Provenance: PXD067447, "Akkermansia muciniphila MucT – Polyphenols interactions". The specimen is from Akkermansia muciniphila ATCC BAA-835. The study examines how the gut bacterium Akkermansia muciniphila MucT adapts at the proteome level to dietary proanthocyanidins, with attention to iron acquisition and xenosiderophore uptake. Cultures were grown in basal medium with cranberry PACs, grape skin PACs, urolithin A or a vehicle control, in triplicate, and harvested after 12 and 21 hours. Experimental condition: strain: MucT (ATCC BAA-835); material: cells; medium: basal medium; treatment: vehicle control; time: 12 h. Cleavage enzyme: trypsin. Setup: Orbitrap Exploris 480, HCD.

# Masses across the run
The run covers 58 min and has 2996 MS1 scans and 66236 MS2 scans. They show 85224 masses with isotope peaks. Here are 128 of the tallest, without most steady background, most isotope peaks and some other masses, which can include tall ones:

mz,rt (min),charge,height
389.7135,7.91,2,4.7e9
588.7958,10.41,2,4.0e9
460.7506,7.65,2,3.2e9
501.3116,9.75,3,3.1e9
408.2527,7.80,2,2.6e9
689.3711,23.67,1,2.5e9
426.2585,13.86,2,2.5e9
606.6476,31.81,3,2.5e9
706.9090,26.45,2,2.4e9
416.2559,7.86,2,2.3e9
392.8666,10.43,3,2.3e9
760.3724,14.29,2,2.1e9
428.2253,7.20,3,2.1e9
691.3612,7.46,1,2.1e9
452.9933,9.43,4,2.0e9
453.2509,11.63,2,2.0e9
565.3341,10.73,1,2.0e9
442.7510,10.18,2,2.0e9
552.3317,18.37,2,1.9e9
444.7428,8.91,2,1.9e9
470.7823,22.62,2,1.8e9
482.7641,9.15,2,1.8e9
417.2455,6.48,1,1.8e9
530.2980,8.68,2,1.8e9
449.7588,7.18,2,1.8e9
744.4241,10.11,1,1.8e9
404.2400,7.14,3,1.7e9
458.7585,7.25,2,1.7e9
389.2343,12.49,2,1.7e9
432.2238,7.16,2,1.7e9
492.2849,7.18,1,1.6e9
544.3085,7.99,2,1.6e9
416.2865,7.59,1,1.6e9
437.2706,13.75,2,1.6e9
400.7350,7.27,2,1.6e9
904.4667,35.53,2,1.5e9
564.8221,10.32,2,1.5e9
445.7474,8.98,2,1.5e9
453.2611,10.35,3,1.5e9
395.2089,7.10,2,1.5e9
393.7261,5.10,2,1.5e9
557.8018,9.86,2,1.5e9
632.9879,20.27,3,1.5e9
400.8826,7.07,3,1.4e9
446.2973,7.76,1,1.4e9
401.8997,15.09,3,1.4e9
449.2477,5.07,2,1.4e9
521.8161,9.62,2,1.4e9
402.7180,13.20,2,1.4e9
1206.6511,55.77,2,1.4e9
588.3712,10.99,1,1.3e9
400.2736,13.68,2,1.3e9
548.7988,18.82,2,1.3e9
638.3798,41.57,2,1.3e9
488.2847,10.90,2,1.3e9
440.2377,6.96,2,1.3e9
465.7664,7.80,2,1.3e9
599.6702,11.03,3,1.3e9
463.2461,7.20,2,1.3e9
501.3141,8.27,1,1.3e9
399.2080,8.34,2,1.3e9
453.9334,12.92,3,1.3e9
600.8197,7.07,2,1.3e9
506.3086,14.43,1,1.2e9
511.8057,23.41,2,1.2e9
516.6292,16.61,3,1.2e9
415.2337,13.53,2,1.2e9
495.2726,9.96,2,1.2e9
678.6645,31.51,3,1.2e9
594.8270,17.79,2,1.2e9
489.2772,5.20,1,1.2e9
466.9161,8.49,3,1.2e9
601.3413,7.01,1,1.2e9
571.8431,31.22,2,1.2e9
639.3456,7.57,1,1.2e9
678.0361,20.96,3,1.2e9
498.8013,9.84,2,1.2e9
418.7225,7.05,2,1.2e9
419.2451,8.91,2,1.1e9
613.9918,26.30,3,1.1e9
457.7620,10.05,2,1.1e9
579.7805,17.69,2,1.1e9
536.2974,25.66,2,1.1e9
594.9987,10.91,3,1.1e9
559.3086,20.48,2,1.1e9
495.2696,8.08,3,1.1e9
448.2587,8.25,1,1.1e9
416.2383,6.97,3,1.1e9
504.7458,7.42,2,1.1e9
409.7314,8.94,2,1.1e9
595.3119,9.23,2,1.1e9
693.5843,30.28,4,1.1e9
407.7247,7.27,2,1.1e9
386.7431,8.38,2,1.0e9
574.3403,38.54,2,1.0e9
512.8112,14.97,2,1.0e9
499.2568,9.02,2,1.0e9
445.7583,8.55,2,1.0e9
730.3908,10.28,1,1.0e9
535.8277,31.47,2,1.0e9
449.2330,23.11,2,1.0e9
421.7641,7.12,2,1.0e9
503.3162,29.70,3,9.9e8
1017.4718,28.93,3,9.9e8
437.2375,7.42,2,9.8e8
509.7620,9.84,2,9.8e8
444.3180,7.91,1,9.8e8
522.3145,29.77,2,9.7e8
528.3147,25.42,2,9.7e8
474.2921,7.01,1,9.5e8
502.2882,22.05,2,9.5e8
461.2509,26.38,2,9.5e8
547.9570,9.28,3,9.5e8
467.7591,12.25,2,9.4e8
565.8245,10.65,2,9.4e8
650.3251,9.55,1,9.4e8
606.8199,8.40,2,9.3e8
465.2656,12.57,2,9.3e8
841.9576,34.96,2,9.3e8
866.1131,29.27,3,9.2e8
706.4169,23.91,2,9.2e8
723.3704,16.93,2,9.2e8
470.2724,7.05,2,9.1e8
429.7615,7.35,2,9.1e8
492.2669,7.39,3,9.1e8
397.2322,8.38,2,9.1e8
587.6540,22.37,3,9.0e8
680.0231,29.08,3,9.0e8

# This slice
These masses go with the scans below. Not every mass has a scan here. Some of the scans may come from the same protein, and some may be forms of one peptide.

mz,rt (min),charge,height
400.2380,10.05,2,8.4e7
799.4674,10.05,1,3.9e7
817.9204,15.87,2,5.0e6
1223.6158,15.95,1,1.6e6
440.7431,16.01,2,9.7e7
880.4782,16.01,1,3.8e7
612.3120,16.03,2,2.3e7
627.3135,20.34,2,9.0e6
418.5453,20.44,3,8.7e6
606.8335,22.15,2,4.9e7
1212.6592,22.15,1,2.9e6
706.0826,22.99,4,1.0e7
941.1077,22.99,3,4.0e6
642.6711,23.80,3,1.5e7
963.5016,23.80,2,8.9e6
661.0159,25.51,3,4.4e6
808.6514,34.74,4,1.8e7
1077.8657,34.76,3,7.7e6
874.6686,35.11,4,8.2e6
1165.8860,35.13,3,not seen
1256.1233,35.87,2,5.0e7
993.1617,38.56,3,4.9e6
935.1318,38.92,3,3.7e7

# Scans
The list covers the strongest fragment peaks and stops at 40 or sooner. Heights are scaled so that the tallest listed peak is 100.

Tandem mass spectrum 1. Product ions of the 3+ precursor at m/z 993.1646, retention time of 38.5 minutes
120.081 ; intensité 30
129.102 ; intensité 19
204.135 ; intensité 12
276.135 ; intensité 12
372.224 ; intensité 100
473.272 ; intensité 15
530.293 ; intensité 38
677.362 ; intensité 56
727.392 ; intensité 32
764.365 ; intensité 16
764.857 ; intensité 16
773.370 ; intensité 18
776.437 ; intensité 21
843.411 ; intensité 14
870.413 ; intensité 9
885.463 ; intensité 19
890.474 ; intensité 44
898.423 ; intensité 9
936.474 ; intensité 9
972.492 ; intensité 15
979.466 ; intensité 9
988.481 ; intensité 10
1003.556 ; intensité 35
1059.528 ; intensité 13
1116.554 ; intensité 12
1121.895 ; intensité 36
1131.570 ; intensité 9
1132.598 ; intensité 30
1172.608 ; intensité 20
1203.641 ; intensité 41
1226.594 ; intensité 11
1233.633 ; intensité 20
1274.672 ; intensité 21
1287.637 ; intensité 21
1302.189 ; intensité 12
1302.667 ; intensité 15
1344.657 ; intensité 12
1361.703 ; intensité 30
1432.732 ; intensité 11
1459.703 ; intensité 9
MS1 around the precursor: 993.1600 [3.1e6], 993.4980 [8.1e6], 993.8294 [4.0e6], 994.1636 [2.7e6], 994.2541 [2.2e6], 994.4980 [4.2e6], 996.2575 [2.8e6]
Assignment: YFRFIGTSSLDGNSASAAEINVFGTPAGK
Match probability: 0.99
Close rivals: nothing close
Fragment annotation: 120.081 imm. F, 129.102 y1-H2O, 204.135 y2, 372.224 y4, 473.272 y5, 530.293 y6, 677.362 y7, 727.392 b5, 764.365 b14-H2O(2+), 764.857 b14-NH3(2+), 773.370 b14(2+), 776.437 y8, 885.463 b7, 890.474 y9, 972.492 b8, 1003.556 y10, 1059.528 b9, 1132.598 y11, 1172.608 b10, 1203.641 y12, 1274.672 y13, 1287.637 b11, 1344.657 b12, 1361.703 y14, 1432.732 y15

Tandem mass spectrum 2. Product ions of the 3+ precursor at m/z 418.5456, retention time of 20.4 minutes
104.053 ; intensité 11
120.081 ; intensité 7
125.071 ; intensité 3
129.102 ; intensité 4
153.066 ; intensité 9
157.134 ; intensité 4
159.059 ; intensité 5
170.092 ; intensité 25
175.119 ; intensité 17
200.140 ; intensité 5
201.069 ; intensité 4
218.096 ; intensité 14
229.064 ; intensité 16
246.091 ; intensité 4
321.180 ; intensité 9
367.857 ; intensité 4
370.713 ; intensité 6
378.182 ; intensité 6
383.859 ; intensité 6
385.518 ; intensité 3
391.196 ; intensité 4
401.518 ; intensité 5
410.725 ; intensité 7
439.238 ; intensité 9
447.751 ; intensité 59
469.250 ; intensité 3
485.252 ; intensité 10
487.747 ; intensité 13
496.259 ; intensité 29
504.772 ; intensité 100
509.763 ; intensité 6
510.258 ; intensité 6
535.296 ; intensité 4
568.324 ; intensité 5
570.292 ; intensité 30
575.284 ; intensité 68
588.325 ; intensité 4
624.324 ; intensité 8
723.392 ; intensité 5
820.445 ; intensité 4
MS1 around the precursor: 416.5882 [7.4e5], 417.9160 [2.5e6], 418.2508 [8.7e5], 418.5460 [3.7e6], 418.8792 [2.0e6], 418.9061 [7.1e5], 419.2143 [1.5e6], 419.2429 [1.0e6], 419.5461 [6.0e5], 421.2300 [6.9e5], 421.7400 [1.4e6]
Assignment: NMNGPVRYFR
Match probability: 0.99
Close rivals: nothing close
Fragment annotation: 104.053 imm. M, 120.081 imm. F, 175.119 y1, 218.096 a2, 229.064 b2-NH3, 246.091 b2, 321.180 y4(2+), 370.713 y5(2+), 410.725 y6-NH3(2+), 439.238 y7-NH3(2+), 447.751 y7(2+), 485.252 y3, 496.259 y8-NH3(2+), 504.772 y8(2+), 570.292 y9(2+), 624.324 y4-NH3, 723.392 y5-NH3, 820.445 y6-NH3

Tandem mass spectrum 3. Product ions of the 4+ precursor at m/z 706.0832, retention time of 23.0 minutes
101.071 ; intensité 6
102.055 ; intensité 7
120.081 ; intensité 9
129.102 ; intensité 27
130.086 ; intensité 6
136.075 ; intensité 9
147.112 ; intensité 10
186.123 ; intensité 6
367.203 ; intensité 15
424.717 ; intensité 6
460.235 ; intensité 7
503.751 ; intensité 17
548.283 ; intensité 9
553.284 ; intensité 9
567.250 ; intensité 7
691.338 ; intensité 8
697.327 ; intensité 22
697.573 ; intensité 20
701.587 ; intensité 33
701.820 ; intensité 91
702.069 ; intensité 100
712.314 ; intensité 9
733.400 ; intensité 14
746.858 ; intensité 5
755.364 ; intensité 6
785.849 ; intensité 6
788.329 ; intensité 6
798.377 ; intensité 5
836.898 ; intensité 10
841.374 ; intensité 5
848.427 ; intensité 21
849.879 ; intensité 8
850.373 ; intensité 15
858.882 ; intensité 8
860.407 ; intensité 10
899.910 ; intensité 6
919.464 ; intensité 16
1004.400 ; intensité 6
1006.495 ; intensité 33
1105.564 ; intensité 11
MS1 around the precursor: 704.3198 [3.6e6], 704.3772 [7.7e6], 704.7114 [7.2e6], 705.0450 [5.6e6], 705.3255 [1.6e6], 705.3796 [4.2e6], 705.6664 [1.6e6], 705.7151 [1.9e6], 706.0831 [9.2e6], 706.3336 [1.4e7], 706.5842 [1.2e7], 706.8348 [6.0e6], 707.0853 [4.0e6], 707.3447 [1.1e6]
Assignment: QDGKTSGMTDKYQFEVSADGKNWTK
Match probability: 0.90
Close rivals: nothing close
Fragment annotation: 101.071 a1, 102.055 imm. E, 120.081 imm. F, 129.102 y1-H2O, 130.086 y1-NH3, 136.075 imm. Y, 147.112 y1, 186.123 internal GK, 367.203 y6(2+), 424.717 y7(2+), 460.235 y8(2+), 503.751 y9(2+), 548.283 y4, 553.284 y10(2+), 691.338 y12(2+), 701.587 p-H2O(4+), 701.820 p-NH3(4+), 702.069 p-NH3(4+) isotope, 712.314 b13-NH3(2+), 733.400 y6, 746.858 y13-NH3(2+), 755.364 y13(2+), 785.849 b14-NH3(2+), 788.329 b8-NH3, 798.377 y21(3+), 836.898 y14(2+), 848.427 y7, 849.879 b15-H2O(2+), 850.373 b15-NH3(2+), 858.882 b15(2+), 919.464 y8, 1004.400 b10-NH3, 1006.495 y9, 1105.564 y10

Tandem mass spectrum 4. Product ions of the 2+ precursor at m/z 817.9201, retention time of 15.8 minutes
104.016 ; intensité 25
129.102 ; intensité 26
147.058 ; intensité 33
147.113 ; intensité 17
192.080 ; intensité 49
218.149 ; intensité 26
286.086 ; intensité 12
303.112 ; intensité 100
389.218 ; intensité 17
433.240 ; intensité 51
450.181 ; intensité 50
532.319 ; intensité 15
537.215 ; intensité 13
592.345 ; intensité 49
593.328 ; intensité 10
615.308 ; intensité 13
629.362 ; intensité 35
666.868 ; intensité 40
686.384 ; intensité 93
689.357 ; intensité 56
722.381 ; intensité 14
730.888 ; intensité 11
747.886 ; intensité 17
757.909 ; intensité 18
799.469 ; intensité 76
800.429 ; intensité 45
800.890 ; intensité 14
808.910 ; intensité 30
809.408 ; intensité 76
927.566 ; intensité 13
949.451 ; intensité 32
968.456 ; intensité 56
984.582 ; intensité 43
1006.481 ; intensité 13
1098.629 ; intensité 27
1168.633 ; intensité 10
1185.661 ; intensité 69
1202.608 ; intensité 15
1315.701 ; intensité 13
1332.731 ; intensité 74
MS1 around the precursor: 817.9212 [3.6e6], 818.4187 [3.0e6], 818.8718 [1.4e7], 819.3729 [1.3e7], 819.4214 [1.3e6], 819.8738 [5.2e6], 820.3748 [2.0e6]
Assignment: C(pam)QFSNGKLGPVSQAK
Match probability: 0.75
Close rivals: nothing close
Fragment annotation: 129.102 y1-H2O, 147.058 a1, 147.113 y1, 218.149 y2, 286.086 b2-NH3, 303.112 b2, 433.240 y4, 450.181 b3, 537.215 b4, 593.328 y12(2+), 629.362 y6, 666.868 y13(2+), 686.384 y7, 722.381 y14-NH3(2+), 799.469 y8, 808.910 p-H2O(2+), 809.408 p-NH3(2+), 927.566 y9, 949.451 b8, 984.582 y10, 1006.481 b9, 1098.629 y11, 1168.633 y12-NH3, 1185.661 y12, 1202.608 b11, 1315.701 y13-NH3, 1332.731 y13

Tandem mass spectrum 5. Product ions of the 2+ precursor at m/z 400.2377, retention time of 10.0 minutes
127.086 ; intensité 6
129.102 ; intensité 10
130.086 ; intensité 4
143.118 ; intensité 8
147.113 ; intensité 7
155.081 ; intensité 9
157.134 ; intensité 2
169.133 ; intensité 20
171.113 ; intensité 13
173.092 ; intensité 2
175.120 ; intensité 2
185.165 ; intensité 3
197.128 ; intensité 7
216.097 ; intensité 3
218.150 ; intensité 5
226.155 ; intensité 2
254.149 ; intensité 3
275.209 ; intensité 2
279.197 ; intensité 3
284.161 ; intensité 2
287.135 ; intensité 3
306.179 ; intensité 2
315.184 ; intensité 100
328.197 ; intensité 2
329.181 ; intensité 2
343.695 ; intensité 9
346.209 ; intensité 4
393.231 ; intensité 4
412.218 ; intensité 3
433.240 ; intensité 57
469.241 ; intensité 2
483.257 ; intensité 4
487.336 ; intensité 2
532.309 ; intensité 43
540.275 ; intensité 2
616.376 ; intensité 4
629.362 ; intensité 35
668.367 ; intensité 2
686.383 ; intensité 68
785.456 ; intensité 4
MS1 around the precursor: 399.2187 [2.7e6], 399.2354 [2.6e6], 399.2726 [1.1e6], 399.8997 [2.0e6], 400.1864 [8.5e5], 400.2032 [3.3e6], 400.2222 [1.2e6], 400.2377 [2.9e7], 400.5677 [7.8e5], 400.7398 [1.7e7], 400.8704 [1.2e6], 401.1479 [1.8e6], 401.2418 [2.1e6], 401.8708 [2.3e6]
Assignment: LGPVSQAK
Match probability: 0.99
Close rivals: nothing close
Fragment annotation: 127.086 internal GP-CO, 129.102 y1-H2O, 130.086 y1-NH3, 143.118 a2, 147.113 y1, 155.081 internal GP, 169.133 internal PV-CO, 171.113 b2, 197.128 internal PV, 216.097 internal SQ, 218.150 y2, 254.149 internal GPV, 284.161 internal PVS, 287.135 internal SQA, 306.179 y6-H2O(2+), 315.184 y6(2+), 328.197 y3-H2O, 329.181 y3-NH3, 343.695 y7(2+), 346.209 y3, 412.218 internal PVSQ, 433.240 y4, 483.257 internal PVSQA, 532.309 y5, 629.362 y6, 668.367 y7-H2O, 686.383 y7

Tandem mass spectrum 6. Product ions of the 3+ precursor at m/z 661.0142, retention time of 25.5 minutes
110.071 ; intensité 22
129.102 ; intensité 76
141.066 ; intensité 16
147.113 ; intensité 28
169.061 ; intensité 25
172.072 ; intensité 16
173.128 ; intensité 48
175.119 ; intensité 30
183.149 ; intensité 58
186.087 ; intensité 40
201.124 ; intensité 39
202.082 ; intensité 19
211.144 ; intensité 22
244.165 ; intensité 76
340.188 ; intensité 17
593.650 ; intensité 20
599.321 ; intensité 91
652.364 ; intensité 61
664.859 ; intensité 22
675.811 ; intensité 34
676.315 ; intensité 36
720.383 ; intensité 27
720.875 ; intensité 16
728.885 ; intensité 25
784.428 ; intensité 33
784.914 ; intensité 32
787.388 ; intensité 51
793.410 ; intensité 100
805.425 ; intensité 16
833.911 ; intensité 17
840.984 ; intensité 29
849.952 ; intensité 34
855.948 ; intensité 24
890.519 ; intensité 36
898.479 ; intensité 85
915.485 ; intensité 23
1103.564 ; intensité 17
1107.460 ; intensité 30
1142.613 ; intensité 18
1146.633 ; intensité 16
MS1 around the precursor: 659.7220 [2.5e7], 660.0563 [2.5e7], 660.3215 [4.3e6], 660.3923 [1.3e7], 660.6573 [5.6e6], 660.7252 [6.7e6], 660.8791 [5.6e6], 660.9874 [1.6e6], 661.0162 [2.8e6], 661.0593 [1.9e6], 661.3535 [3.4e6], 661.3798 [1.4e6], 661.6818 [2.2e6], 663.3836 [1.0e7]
Assignment: ANPIEQSVNLKNMNGPVR
Match probability: 0.99
Close rivals: nothing close
Fragment annotation: 169.061 b2-NH3, 175.119 y1, 186.087 b2, 340.188 internal PIE, 599.321 y16(3+), 664.859 y12(2+), 728.885 y13(2+), 787.388 y7, 793.410 y14(2+), 849.952 y15(2+), 898.479 y16(2+), 915.485 y8, 1142.613 y10

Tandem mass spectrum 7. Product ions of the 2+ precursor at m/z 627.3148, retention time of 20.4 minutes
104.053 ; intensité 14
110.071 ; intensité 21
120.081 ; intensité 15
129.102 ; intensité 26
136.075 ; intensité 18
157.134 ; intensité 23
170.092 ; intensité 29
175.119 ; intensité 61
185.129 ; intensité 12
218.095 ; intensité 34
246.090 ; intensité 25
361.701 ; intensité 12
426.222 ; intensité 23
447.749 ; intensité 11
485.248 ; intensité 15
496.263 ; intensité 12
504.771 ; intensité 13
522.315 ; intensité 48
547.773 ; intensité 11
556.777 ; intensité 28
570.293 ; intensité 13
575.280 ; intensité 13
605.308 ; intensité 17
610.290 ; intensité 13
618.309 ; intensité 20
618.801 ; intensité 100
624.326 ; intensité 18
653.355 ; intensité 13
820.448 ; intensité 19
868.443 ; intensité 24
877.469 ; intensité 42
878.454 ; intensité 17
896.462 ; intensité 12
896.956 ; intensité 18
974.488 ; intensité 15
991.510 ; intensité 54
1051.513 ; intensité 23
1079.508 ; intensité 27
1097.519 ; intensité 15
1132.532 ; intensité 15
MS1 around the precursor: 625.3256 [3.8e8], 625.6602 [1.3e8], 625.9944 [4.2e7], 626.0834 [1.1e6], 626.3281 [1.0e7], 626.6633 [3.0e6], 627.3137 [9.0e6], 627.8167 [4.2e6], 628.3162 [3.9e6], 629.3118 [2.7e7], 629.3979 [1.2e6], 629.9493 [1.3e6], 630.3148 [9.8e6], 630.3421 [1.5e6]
Same neutral mass as scan 2, at another charge and at about the same time. The peaks in common include scan 2's b2, y1, y3, y7(2+), y8(2+) and y9(2+).
Assignment: NMNGPVRYFR
Match probability: 0.99
Close rivals: nothing close
Fragment annotation: 104.053 imm. M, 120.081 imm. F, 136.075 imm. Y, 175.119 y1, 218.095 a2, 246.090 b2, 447.749 y7(2+), 485.248 y3, 496.263 y8-NH3(2+), 504.771 y8(2+), 570.293 y9(2+), 618.309 p-H2O(2+), 618.801 p-NH3(2+), 624.326 y4-NH3, 820.448 y6-NH3, 877.469 y7-NH3, 991.510 y8-NH3, 1051.513 a9, 1079.508 b9

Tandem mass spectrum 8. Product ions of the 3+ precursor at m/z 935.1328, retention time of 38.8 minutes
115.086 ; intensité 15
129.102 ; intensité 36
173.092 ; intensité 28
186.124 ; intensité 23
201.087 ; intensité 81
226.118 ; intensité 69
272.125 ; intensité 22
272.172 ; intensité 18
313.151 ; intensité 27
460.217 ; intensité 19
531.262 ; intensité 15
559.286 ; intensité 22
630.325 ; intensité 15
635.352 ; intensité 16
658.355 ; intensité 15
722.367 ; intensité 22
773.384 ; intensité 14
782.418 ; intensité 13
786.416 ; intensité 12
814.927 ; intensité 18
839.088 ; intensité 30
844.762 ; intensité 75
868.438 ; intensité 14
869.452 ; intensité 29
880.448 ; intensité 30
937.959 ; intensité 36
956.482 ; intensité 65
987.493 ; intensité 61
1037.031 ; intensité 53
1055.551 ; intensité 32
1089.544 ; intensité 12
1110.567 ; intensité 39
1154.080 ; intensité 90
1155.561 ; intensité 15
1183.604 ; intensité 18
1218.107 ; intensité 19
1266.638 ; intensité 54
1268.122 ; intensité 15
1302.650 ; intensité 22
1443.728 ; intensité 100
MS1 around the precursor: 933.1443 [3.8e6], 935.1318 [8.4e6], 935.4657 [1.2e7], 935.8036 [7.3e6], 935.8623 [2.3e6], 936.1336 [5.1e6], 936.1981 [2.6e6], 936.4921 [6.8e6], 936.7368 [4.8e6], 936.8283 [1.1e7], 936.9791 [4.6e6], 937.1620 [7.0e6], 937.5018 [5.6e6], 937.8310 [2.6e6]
Assignment: AEAPQSFVVDMGKPYQVSSFSYLPR
Match probability: 0.99
Close rivals: nothing close
Fragment annotation: 173.092 a2, 186.124 internal GK, 201.087 b2, 226.118 internal PQ, 272.125 b3, 272.172 y2, 313.151 internal PQS, 460.217 internal PQSF, 559.286 internal PQSFV, 635.352 y5, 658.355 internal PQSFVV, 722.367 y12(2+), 782.418 y6, 786.416 y13(2+), 814.927 y14(2+), 844.762 y22(3+), 868.438 y23(3+), 869.452 y7, 880.448 y15(2+), 937.959 y16(2+), 956.482 y8, 987.493 y17(2+), 1037.031 y18(2+), 1055.551 y9, 1110.567 y19(2+), 1154.080 y20(2+), 1183.604 y10, 1218.107 y21(2+), 1266.638 y22(2+), 1443.728 y12

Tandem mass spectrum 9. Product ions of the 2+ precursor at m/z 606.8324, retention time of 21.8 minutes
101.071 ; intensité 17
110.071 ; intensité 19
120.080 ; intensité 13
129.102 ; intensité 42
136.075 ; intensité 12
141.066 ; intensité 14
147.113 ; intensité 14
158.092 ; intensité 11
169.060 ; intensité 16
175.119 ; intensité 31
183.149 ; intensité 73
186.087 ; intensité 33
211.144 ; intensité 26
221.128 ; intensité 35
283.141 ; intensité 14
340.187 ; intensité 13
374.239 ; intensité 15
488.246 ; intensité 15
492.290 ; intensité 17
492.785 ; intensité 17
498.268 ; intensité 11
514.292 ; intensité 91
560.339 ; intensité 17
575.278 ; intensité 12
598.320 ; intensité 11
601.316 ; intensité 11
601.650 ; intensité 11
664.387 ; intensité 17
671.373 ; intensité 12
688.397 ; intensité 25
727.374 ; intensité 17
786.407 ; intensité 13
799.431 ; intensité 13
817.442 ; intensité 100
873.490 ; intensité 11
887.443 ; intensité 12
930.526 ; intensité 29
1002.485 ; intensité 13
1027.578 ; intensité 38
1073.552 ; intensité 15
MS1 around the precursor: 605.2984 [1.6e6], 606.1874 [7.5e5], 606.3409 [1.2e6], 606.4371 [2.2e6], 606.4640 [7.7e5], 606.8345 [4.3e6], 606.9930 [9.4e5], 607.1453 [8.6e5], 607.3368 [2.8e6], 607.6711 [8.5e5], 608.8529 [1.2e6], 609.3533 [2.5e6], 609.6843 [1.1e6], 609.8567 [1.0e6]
Compared with scan 6, this peptide measures about 768.37 Da lighter. The peaks in common include scan 6's b2. Shifted by that mass, divided by the ion's charge: that scan's y8 to 147.113 (y1 here), y10 to 374.239 (y3 here), y16(2+) to 514.292 (y9(2+) here).
Assignment: ANPIEQSVNLK
Match probability: 0.99
Close rivals: nothing close
Fragment annotation: 101.071 imm. Q, 129.102 y1-H2O, 147.113 y1, 158.092 a2, 169.060 b2-NH3, 183.149 internal PI-CO, 186.087 b2, 211.144 internal PI, 283.141 b3, 340.187 internal PIE, 374.239 y3, 514.292 y9(2+), 560.339 y5, 598.320 p-NH3(2+), 671.373 y6-NH3, 688.397 y6, 799.431 y7-H2O, 817.442 y7, 930.526 y8, 1027.578 y9

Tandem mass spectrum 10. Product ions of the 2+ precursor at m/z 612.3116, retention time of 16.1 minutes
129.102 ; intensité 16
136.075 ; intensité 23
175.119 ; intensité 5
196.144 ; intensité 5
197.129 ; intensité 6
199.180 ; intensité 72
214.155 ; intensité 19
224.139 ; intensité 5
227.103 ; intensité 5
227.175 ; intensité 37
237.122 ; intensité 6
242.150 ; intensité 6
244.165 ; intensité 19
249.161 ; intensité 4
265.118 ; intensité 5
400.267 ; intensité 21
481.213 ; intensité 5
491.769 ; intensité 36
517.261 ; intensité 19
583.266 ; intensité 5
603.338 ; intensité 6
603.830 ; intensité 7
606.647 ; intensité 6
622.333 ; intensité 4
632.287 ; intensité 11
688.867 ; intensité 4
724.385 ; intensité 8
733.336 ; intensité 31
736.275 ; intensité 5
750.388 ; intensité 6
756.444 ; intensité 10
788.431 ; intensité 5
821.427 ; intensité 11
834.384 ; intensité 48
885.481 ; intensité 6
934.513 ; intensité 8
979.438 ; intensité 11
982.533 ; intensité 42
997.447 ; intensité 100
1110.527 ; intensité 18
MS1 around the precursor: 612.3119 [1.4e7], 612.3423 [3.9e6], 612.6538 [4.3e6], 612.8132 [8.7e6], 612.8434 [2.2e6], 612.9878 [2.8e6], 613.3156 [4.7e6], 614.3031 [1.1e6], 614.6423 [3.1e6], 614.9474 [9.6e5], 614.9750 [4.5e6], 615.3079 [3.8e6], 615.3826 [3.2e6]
Assignment: ILYTTDGSEPK
Match probability: 0.99
Close rivals: nothing close
Fragment annotation: 129.102 y1-H2O, 136.075 imm. Y, 199.180 a2, 227.103 internal EP, 227.175 b2, 237.122 internal YT-CO, 244.165 y2, 265.118 internal YT, 517.261 y5, 632.287 y6, 733.336 y7, 834.384 y8, 979.438 y9-H2O, 997.447 y9, 1110.527 y10
Probably co-isolated: EMKAANEKLAQQYGVR [z=3] - 175.119 y1, 622.333 y5, 750.388 y6, 821.427 y7, 934.513 y8

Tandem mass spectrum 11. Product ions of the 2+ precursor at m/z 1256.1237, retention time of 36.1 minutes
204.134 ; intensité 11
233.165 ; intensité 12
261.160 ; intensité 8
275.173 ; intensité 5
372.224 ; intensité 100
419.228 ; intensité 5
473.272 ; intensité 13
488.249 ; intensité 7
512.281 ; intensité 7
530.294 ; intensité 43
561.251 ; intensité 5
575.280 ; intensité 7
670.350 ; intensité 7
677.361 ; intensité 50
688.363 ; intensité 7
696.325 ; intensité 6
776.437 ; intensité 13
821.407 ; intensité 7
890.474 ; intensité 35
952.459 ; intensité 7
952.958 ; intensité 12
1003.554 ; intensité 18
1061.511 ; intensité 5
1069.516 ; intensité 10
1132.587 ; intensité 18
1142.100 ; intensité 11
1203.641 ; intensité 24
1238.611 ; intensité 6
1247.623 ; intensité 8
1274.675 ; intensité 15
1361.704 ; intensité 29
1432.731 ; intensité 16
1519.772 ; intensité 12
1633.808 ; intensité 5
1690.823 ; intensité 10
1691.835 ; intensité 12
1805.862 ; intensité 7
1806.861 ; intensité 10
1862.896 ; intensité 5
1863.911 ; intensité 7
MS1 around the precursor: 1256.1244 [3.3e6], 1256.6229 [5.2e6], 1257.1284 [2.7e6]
Compared with scan 1, this peptide measures about 466.24 Da lighter. Recurring here: that scan's y8, y9, y10, y11, y12, y13, y14 and y15. Moved by the same mass: that scan's b5 to 261.160 (b2 here), b7 to 419.228 (b4 here), b11 to 821.407 (b8 here).
Assignment: FIGTSSLDGNSASAAEINVFGTPAGK
Match probability: 0.99
Close rivals: nothing close
Fragment annotation: 204.134 y2, 233.165 a2, 261.160 b2, 275.173 y3, 372.224 y4, 419.228 b4, 473.272 y5, 488.249 b5-H2O, 512.281 y6-H2O, 530.294 y6, 575.280 b6-H2O, 677.361 y7, 688.363 b7-H2O, 776.437 y8, 821.407 b8, 890.474 y9, 1003.554 y10, 1132.587 y11, 1203.641 y12, 1247.623 p-NH3(2+), 1274.675 y13, 1361.704 y14, 1432.731 y15, 1519.772 y16, 1633.808 y17, 1690.823 y18, 1691.835 y18 isotope, 1805.862 y19, 1806.861 y19 isotope

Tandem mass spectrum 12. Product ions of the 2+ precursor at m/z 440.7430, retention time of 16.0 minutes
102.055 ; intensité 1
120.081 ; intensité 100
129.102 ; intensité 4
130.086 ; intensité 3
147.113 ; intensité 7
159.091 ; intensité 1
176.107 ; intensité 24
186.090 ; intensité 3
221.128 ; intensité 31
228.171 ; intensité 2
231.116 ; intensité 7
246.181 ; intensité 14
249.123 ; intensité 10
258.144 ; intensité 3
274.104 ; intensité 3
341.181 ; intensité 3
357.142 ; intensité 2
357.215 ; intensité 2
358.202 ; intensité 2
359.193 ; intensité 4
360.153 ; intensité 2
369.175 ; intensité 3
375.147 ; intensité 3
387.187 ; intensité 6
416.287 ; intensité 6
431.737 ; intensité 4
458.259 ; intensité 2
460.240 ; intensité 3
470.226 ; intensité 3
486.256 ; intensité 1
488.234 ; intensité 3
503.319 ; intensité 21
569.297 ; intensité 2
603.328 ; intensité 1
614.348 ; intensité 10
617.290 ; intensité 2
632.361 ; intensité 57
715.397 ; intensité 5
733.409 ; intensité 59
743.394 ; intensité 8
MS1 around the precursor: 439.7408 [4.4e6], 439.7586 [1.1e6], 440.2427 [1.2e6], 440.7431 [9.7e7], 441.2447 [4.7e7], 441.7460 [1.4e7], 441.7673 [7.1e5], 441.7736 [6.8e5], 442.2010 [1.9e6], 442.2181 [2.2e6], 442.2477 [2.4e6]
Assignment: FTESGIVK
Match probability: 0.99
Close rivals: nothing close
Fragment annotation: 102.055 imm. E, 120.081 imm. F, 129.102 y1-H2O, 130.086 y1-NH3, 147.113 y1, 221.128 a2, 228.171 y2-H2O, 231.116 b2-H2O, 246.181 y2, 249.123 b2, 258.144 internal SGI, 274.104 internal ESG, 357.215 internal SGIV, 358.202 y7-H2O(2+), 360.153 b3-H2O, 387.187 internal ESGI, 416.287 y4, 431.737 p-H2O(2+), 503.319 y5, 614.348 y6-H2O, 617.290 b6-H2O, 632.361 y6, 715.397 y7-H2O, 733.409 y7

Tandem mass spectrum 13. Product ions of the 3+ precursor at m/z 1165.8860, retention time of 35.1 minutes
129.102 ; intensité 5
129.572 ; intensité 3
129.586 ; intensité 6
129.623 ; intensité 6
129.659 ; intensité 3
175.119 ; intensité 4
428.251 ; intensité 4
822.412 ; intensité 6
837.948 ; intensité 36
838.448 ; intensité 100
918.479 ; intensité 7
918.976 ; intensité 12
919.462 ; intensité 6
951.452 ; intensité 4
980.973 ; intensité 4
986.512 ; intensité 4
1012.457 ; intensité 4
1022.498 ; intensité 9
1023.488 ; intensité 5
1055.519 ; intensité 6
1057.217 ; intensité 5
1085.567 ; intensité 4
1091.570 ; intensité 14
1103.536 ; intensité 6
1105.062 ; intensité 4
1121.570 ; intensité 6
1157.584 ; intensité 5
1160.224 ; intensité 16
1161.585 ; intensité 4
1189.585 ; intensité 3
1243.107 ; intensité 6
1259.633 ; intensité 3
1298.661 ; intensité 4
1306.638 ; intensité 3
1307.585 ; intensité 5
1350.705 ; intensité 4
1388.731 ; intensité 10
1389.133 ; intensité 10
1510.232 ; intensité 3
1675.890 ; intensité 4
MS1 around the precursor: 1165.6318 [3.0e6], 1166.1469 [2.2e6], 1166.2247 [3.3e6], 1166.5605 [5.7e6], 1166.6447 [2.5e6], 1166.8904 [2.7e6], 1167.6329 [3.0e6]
Assignment: TSGMTDKYQFEVSADGKNWTKVAEGEFSNLR
Match probability: 0.90
Close rivals: nothing close
Fragment annotation: 175.119 y1, 822.412 y7, 918.479 y16(2+), 918.976 y16(2+) isotope, 951.452 y8, 1012.457 b9, 1022.498 y9, 1103.536 y10-H2O, 1121.570 y10, 1160.224 p-NH3(3+), 1306.638 y23(2+), 1350.705 y12

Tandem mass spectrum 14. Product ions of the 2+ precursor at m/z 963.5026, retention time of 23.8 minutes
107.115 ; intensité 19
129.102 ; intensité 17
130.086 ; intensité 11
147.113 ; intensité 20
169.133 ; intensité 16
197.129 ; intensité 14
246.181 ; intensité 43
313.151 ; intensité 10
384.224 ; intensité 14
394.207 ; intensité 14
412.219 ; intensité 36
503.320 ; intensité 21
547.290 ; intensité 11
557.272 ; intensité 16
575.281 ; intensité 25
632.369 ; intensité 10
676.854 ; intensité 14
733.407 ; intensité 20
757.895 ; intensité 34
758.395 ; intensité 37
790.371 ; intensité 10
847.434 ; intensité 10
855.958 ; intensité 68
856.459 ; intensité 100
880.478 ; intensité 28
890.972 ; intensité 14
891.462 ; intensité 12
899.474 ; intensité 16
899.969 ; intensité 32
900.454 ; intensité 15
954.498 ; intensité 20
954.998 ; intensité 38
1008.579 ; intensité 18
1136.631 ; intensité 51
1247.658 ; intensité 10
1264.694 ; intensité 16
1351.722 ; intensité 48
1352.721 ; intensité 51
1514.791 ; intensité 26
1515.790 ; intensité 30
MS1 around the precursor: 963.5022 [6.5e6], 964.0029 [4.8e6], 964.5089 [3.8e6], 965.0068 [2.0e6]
Compared with scan 12, this peptide measures about 1045.52 Da heavier. The peaks in common include scan 12's y1, y2, y5, y6 and y7.
Assignment: AGSPVYSQGAKFTESGIVK
Match probability: 0.99
Close rivals: nothing close
Fragment annotation: 129.102 y1-H2O, 130.086 y1-NH3, 147.113 y1, 169.133 internal PV-CO, 197.129 internal PV, 246.181 y2, 313.151 b4, 384.224 a5, 394.207 b5-H2O, 412.219 b5, 503.320 y5, 547.290 a6, 557.272 b6-H2O, 575.281 b6, 632.369 y6, 733.407 y7, 757.895 y14(2+), 758.395 y14(2+) isotope, 790.371 b8, 847.434 y16-NH3(2+), 855.958 y16(2+), 856.459 y16(2+) isotope, 880.478 y8, 899.474 y17(2+), 899.969 y17(2+) isotope, 954.498 p-H2O(2+), 954.998 p-NH3(2+), 1008.579 y9, 1136.631 y11, 1247.658 y12-NH3, 1264.694 y12, 1351.722 y13, 1352.721 y13 isotope, 1514.791 y14, 1515.790 y14 isotope

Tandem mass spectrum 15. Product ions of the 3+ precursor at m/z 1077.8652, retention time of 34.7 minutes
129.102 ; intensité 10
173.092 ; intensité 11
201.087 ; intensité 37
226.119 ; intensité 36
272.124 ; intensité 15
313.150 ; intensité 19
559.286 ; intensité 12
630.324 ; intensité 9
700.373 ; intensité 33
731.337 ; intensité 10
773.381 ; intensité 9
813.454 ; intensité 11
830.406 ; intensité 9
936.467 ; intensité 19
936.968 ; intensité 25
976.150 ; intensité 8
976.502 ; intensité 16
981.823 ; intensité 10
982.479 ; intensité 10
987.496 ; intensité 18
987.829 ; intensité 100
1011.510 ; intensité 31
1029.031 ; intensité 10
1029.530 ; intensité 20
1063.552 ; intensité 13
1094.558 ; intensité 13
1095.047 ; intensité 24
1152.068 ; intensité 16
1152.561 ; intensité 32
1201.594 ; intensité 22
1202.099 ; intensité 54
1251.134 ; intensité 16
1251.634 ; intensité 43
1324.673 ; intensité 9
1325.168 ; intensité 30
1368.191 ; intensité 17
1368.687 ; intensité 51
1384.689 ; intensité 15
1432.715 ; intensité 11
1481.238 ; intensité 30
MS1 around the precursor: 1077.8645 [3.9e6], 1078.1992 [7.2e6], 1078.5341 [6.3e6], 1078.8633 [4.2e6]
Compared with scan 8, the neutral mass is about 428.20 Da heavier. Shared peaks include that scan's b2 and b3. Moved by the same mass, divided by the ion's charge: that scan's y2 to 700.373 (y6 here), y5 to 1063.552 (y9 here), y8 to 1384.689 (y12 here), y12(2+) to 936.467 (y16(2+) here), y14(2+) to 1029.031 (y18(2+) here).
Assignment: AEAPQSFVVDMGKPYQVSSFSYLPRQDGK
Match probability: 0.99
Close rivals: nothing close
Fragment annotation: 129.102 y1-H2O, 173.092 a2, 201.087 b2, 272.124 b3, 313.150 internal PQS, 559.286 internal PQSFV, 700.373 y6, 731.337 b7, 813.454 y7, 830.406 b8, 936.467 y16(2+), 936.968 y16(2+) isotope, 987.496 y26(3+), 1029.031 y18(2+), 1029.530 y18(2+) isotope, 1063.552 y9, 1094.558 y19(2+), 1152.068 y20(2+), 1152.561 y20(2+) isotope, 1201.594 y21(2+), 1202.099 y21(2+) isotope, 1251.134 y22(2+), 1251.634 y22(2+) isotope, 1324.673 y23(2+), 1368.191 y24(2+), 1368.687 y24(2+) isotope, 1384.689 y12

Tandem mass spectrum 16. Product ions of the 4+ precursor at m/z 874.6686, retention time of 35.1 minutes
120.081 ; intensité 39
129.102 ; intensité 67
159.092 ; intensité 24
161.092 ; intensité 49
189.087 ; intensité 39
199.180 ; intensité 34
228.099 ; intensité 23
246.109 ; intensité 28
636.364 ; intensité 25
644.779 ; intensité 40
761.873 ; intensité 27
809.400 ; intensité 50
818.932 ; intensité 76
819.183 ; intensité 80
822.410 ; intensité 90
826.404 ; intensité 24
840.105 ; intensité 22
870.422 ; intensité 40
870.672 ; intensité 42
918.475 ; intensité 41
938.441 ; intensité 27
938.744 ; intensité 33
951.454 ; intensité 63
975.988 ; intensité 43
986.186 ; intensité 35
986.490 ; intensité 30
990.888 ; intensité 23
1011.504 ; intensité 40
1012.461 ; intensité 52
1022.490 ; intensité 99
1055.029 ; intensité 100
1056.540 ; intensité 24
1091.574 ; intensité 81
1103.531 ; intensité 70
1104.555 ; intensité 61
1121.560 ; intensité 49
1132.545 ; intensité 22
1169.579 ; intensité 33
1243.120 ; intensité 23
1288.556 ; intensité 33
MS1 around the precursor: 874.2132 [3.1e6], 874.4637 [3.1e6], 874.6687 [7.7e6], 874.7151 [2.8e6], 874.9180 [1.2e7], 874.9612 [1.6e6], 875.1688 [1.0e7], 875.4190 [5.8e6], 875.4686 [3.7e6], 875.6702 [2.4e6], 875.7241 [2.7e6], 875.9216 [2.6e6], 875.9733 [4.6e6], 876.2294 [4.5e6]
The same neutral mass as scan 13, at another charge and at about the same time. The peaks in common include that scan's y7, y8, y9, y10 and y16(2+).
Assignment: TSGMTDKYQFEVSADGKNWTKVAEGEFSNLR
Match probability: 0.90
Close rivals: nothing close
Fragment annotation: 120.081 imm. F, 159.092 imm. W, 161.092 a2, 189.087 b2, 228.099 b3-H2O, 246.109 b3, 644.779 b11(2+), 822.410 y7, 918.475 y16(2+), 951.454 y8, 975.988 y17(2+), 1011.504 y18(2+), 1022.490 y9, 1055.029 y19(2+), 1104.555 y20(2+), 1121.560 y10, 1288.556 b11

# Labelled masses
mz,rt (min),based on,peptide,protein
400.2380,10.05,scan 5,LGPVSQAK,alpha-L-fucosidase (B2UNB9)
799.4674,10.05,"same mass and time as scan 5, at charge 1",LGPVSQAK,alpha-L-fucosidase (B2UNB9)
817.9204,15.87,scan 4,C(pam)QFSNGKLGPVSQAK (uncertain),"alpha-L-fucosidase (B2UNB9), if the peptide is right"
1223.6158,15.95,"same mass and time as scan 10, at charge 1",ILYTTDGSEPK,alpha-L-fucosidase (B2UNB9)
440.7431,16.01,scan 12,FTESGIVK,alpha-L-fucosidase (B2UNB9)
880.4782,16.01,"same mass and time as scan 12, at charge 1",FTESGIVK,alpha-L-fucosidase (B2UNB9)
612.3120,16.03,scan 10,ILYTTDGSEPK,alpha-L-fucosidase (B2UNB9)
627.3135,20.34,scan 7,NMNGPVRYFR,alpha-L-fucosidase (B2UNB9)
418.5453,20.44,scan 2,NMNGPVRYFR,alpha-L-fucosidase (B2UNB9)
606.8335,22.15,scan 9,ANPIEQSVNLK,alpha-L-fucosidase (B2UNB9)
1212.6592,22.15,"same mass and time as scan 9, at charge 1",ANPIEQSVNLK,alpha-L-fucosidase (B2UNB9)
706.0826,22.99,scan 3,QDGKTSGMTDKYQFEVSADGKNWTK,alpha-L-fucosidase (B2UNB9)
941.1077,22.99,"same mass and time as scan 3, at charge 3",QDGKTSGMTDKYQFEVSADGKNWTK,alpha-L-fucosidase (B2UNB9)
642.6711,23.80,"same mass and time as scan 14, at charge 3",AGSPVYSQGAKFTESGIVK,alpha-L-fucosidase (B2UNB9)
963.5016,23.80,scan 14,AGSPVYSQGAKFTESGIVK,alpha-L-fucosidase (B2UNB9)
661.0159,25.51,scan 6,ANPIEQSVNLKNMNGPVR,alpha-L-fucosidase (B2UNB9)
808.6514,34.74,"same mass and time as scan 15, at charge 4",AEAPQSFVVDMGKPYQVSSFSYLPRQDGK,alpha-L-fucosidase (B2UNB9)
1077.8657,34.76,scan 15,AEAPQSFVVDMGKPYQVSSFSYLPRQDGK,alpha-L-fucosidase (B2UNB9)
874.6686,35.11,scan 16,TSGMTDKYQFEVSADGKNWTKVAEGEFSNLR,alpha-L-fucosidase (B2UNB9)
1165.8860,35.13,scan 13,TSGMTDKYQFEVSADGKNWTKVAEGEFSNLR,alpha-L-fucosidase (B2UNB9)
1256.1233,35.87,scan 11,FIGTSSLDGNSASAAEINVFGTPAGK,alpha-L-fucosidase (B2UNB9)
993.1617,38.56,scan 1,YFRFIGTSSLDGNSASAAEINVFGTPAGK,alpha-L-fucosidase (B2UNB9)
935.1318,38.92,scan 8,AEAPQSFVVDMGKPYQVSSFSYLPR,alpha-L-fucosidase (B2UNB9)

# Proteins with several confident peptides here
- Scans 1, 2, 3, 5, 6, 7, 8, 9, 10, 11, 12, 13, 14, 15 and 16: 13 peptides of alpha-L-fucosidase (Amuc_0392, B2UNB9). These scans cover residues 523-552, 562-569 and 603-709 of its 709 residues. Scan 4 may belong here too.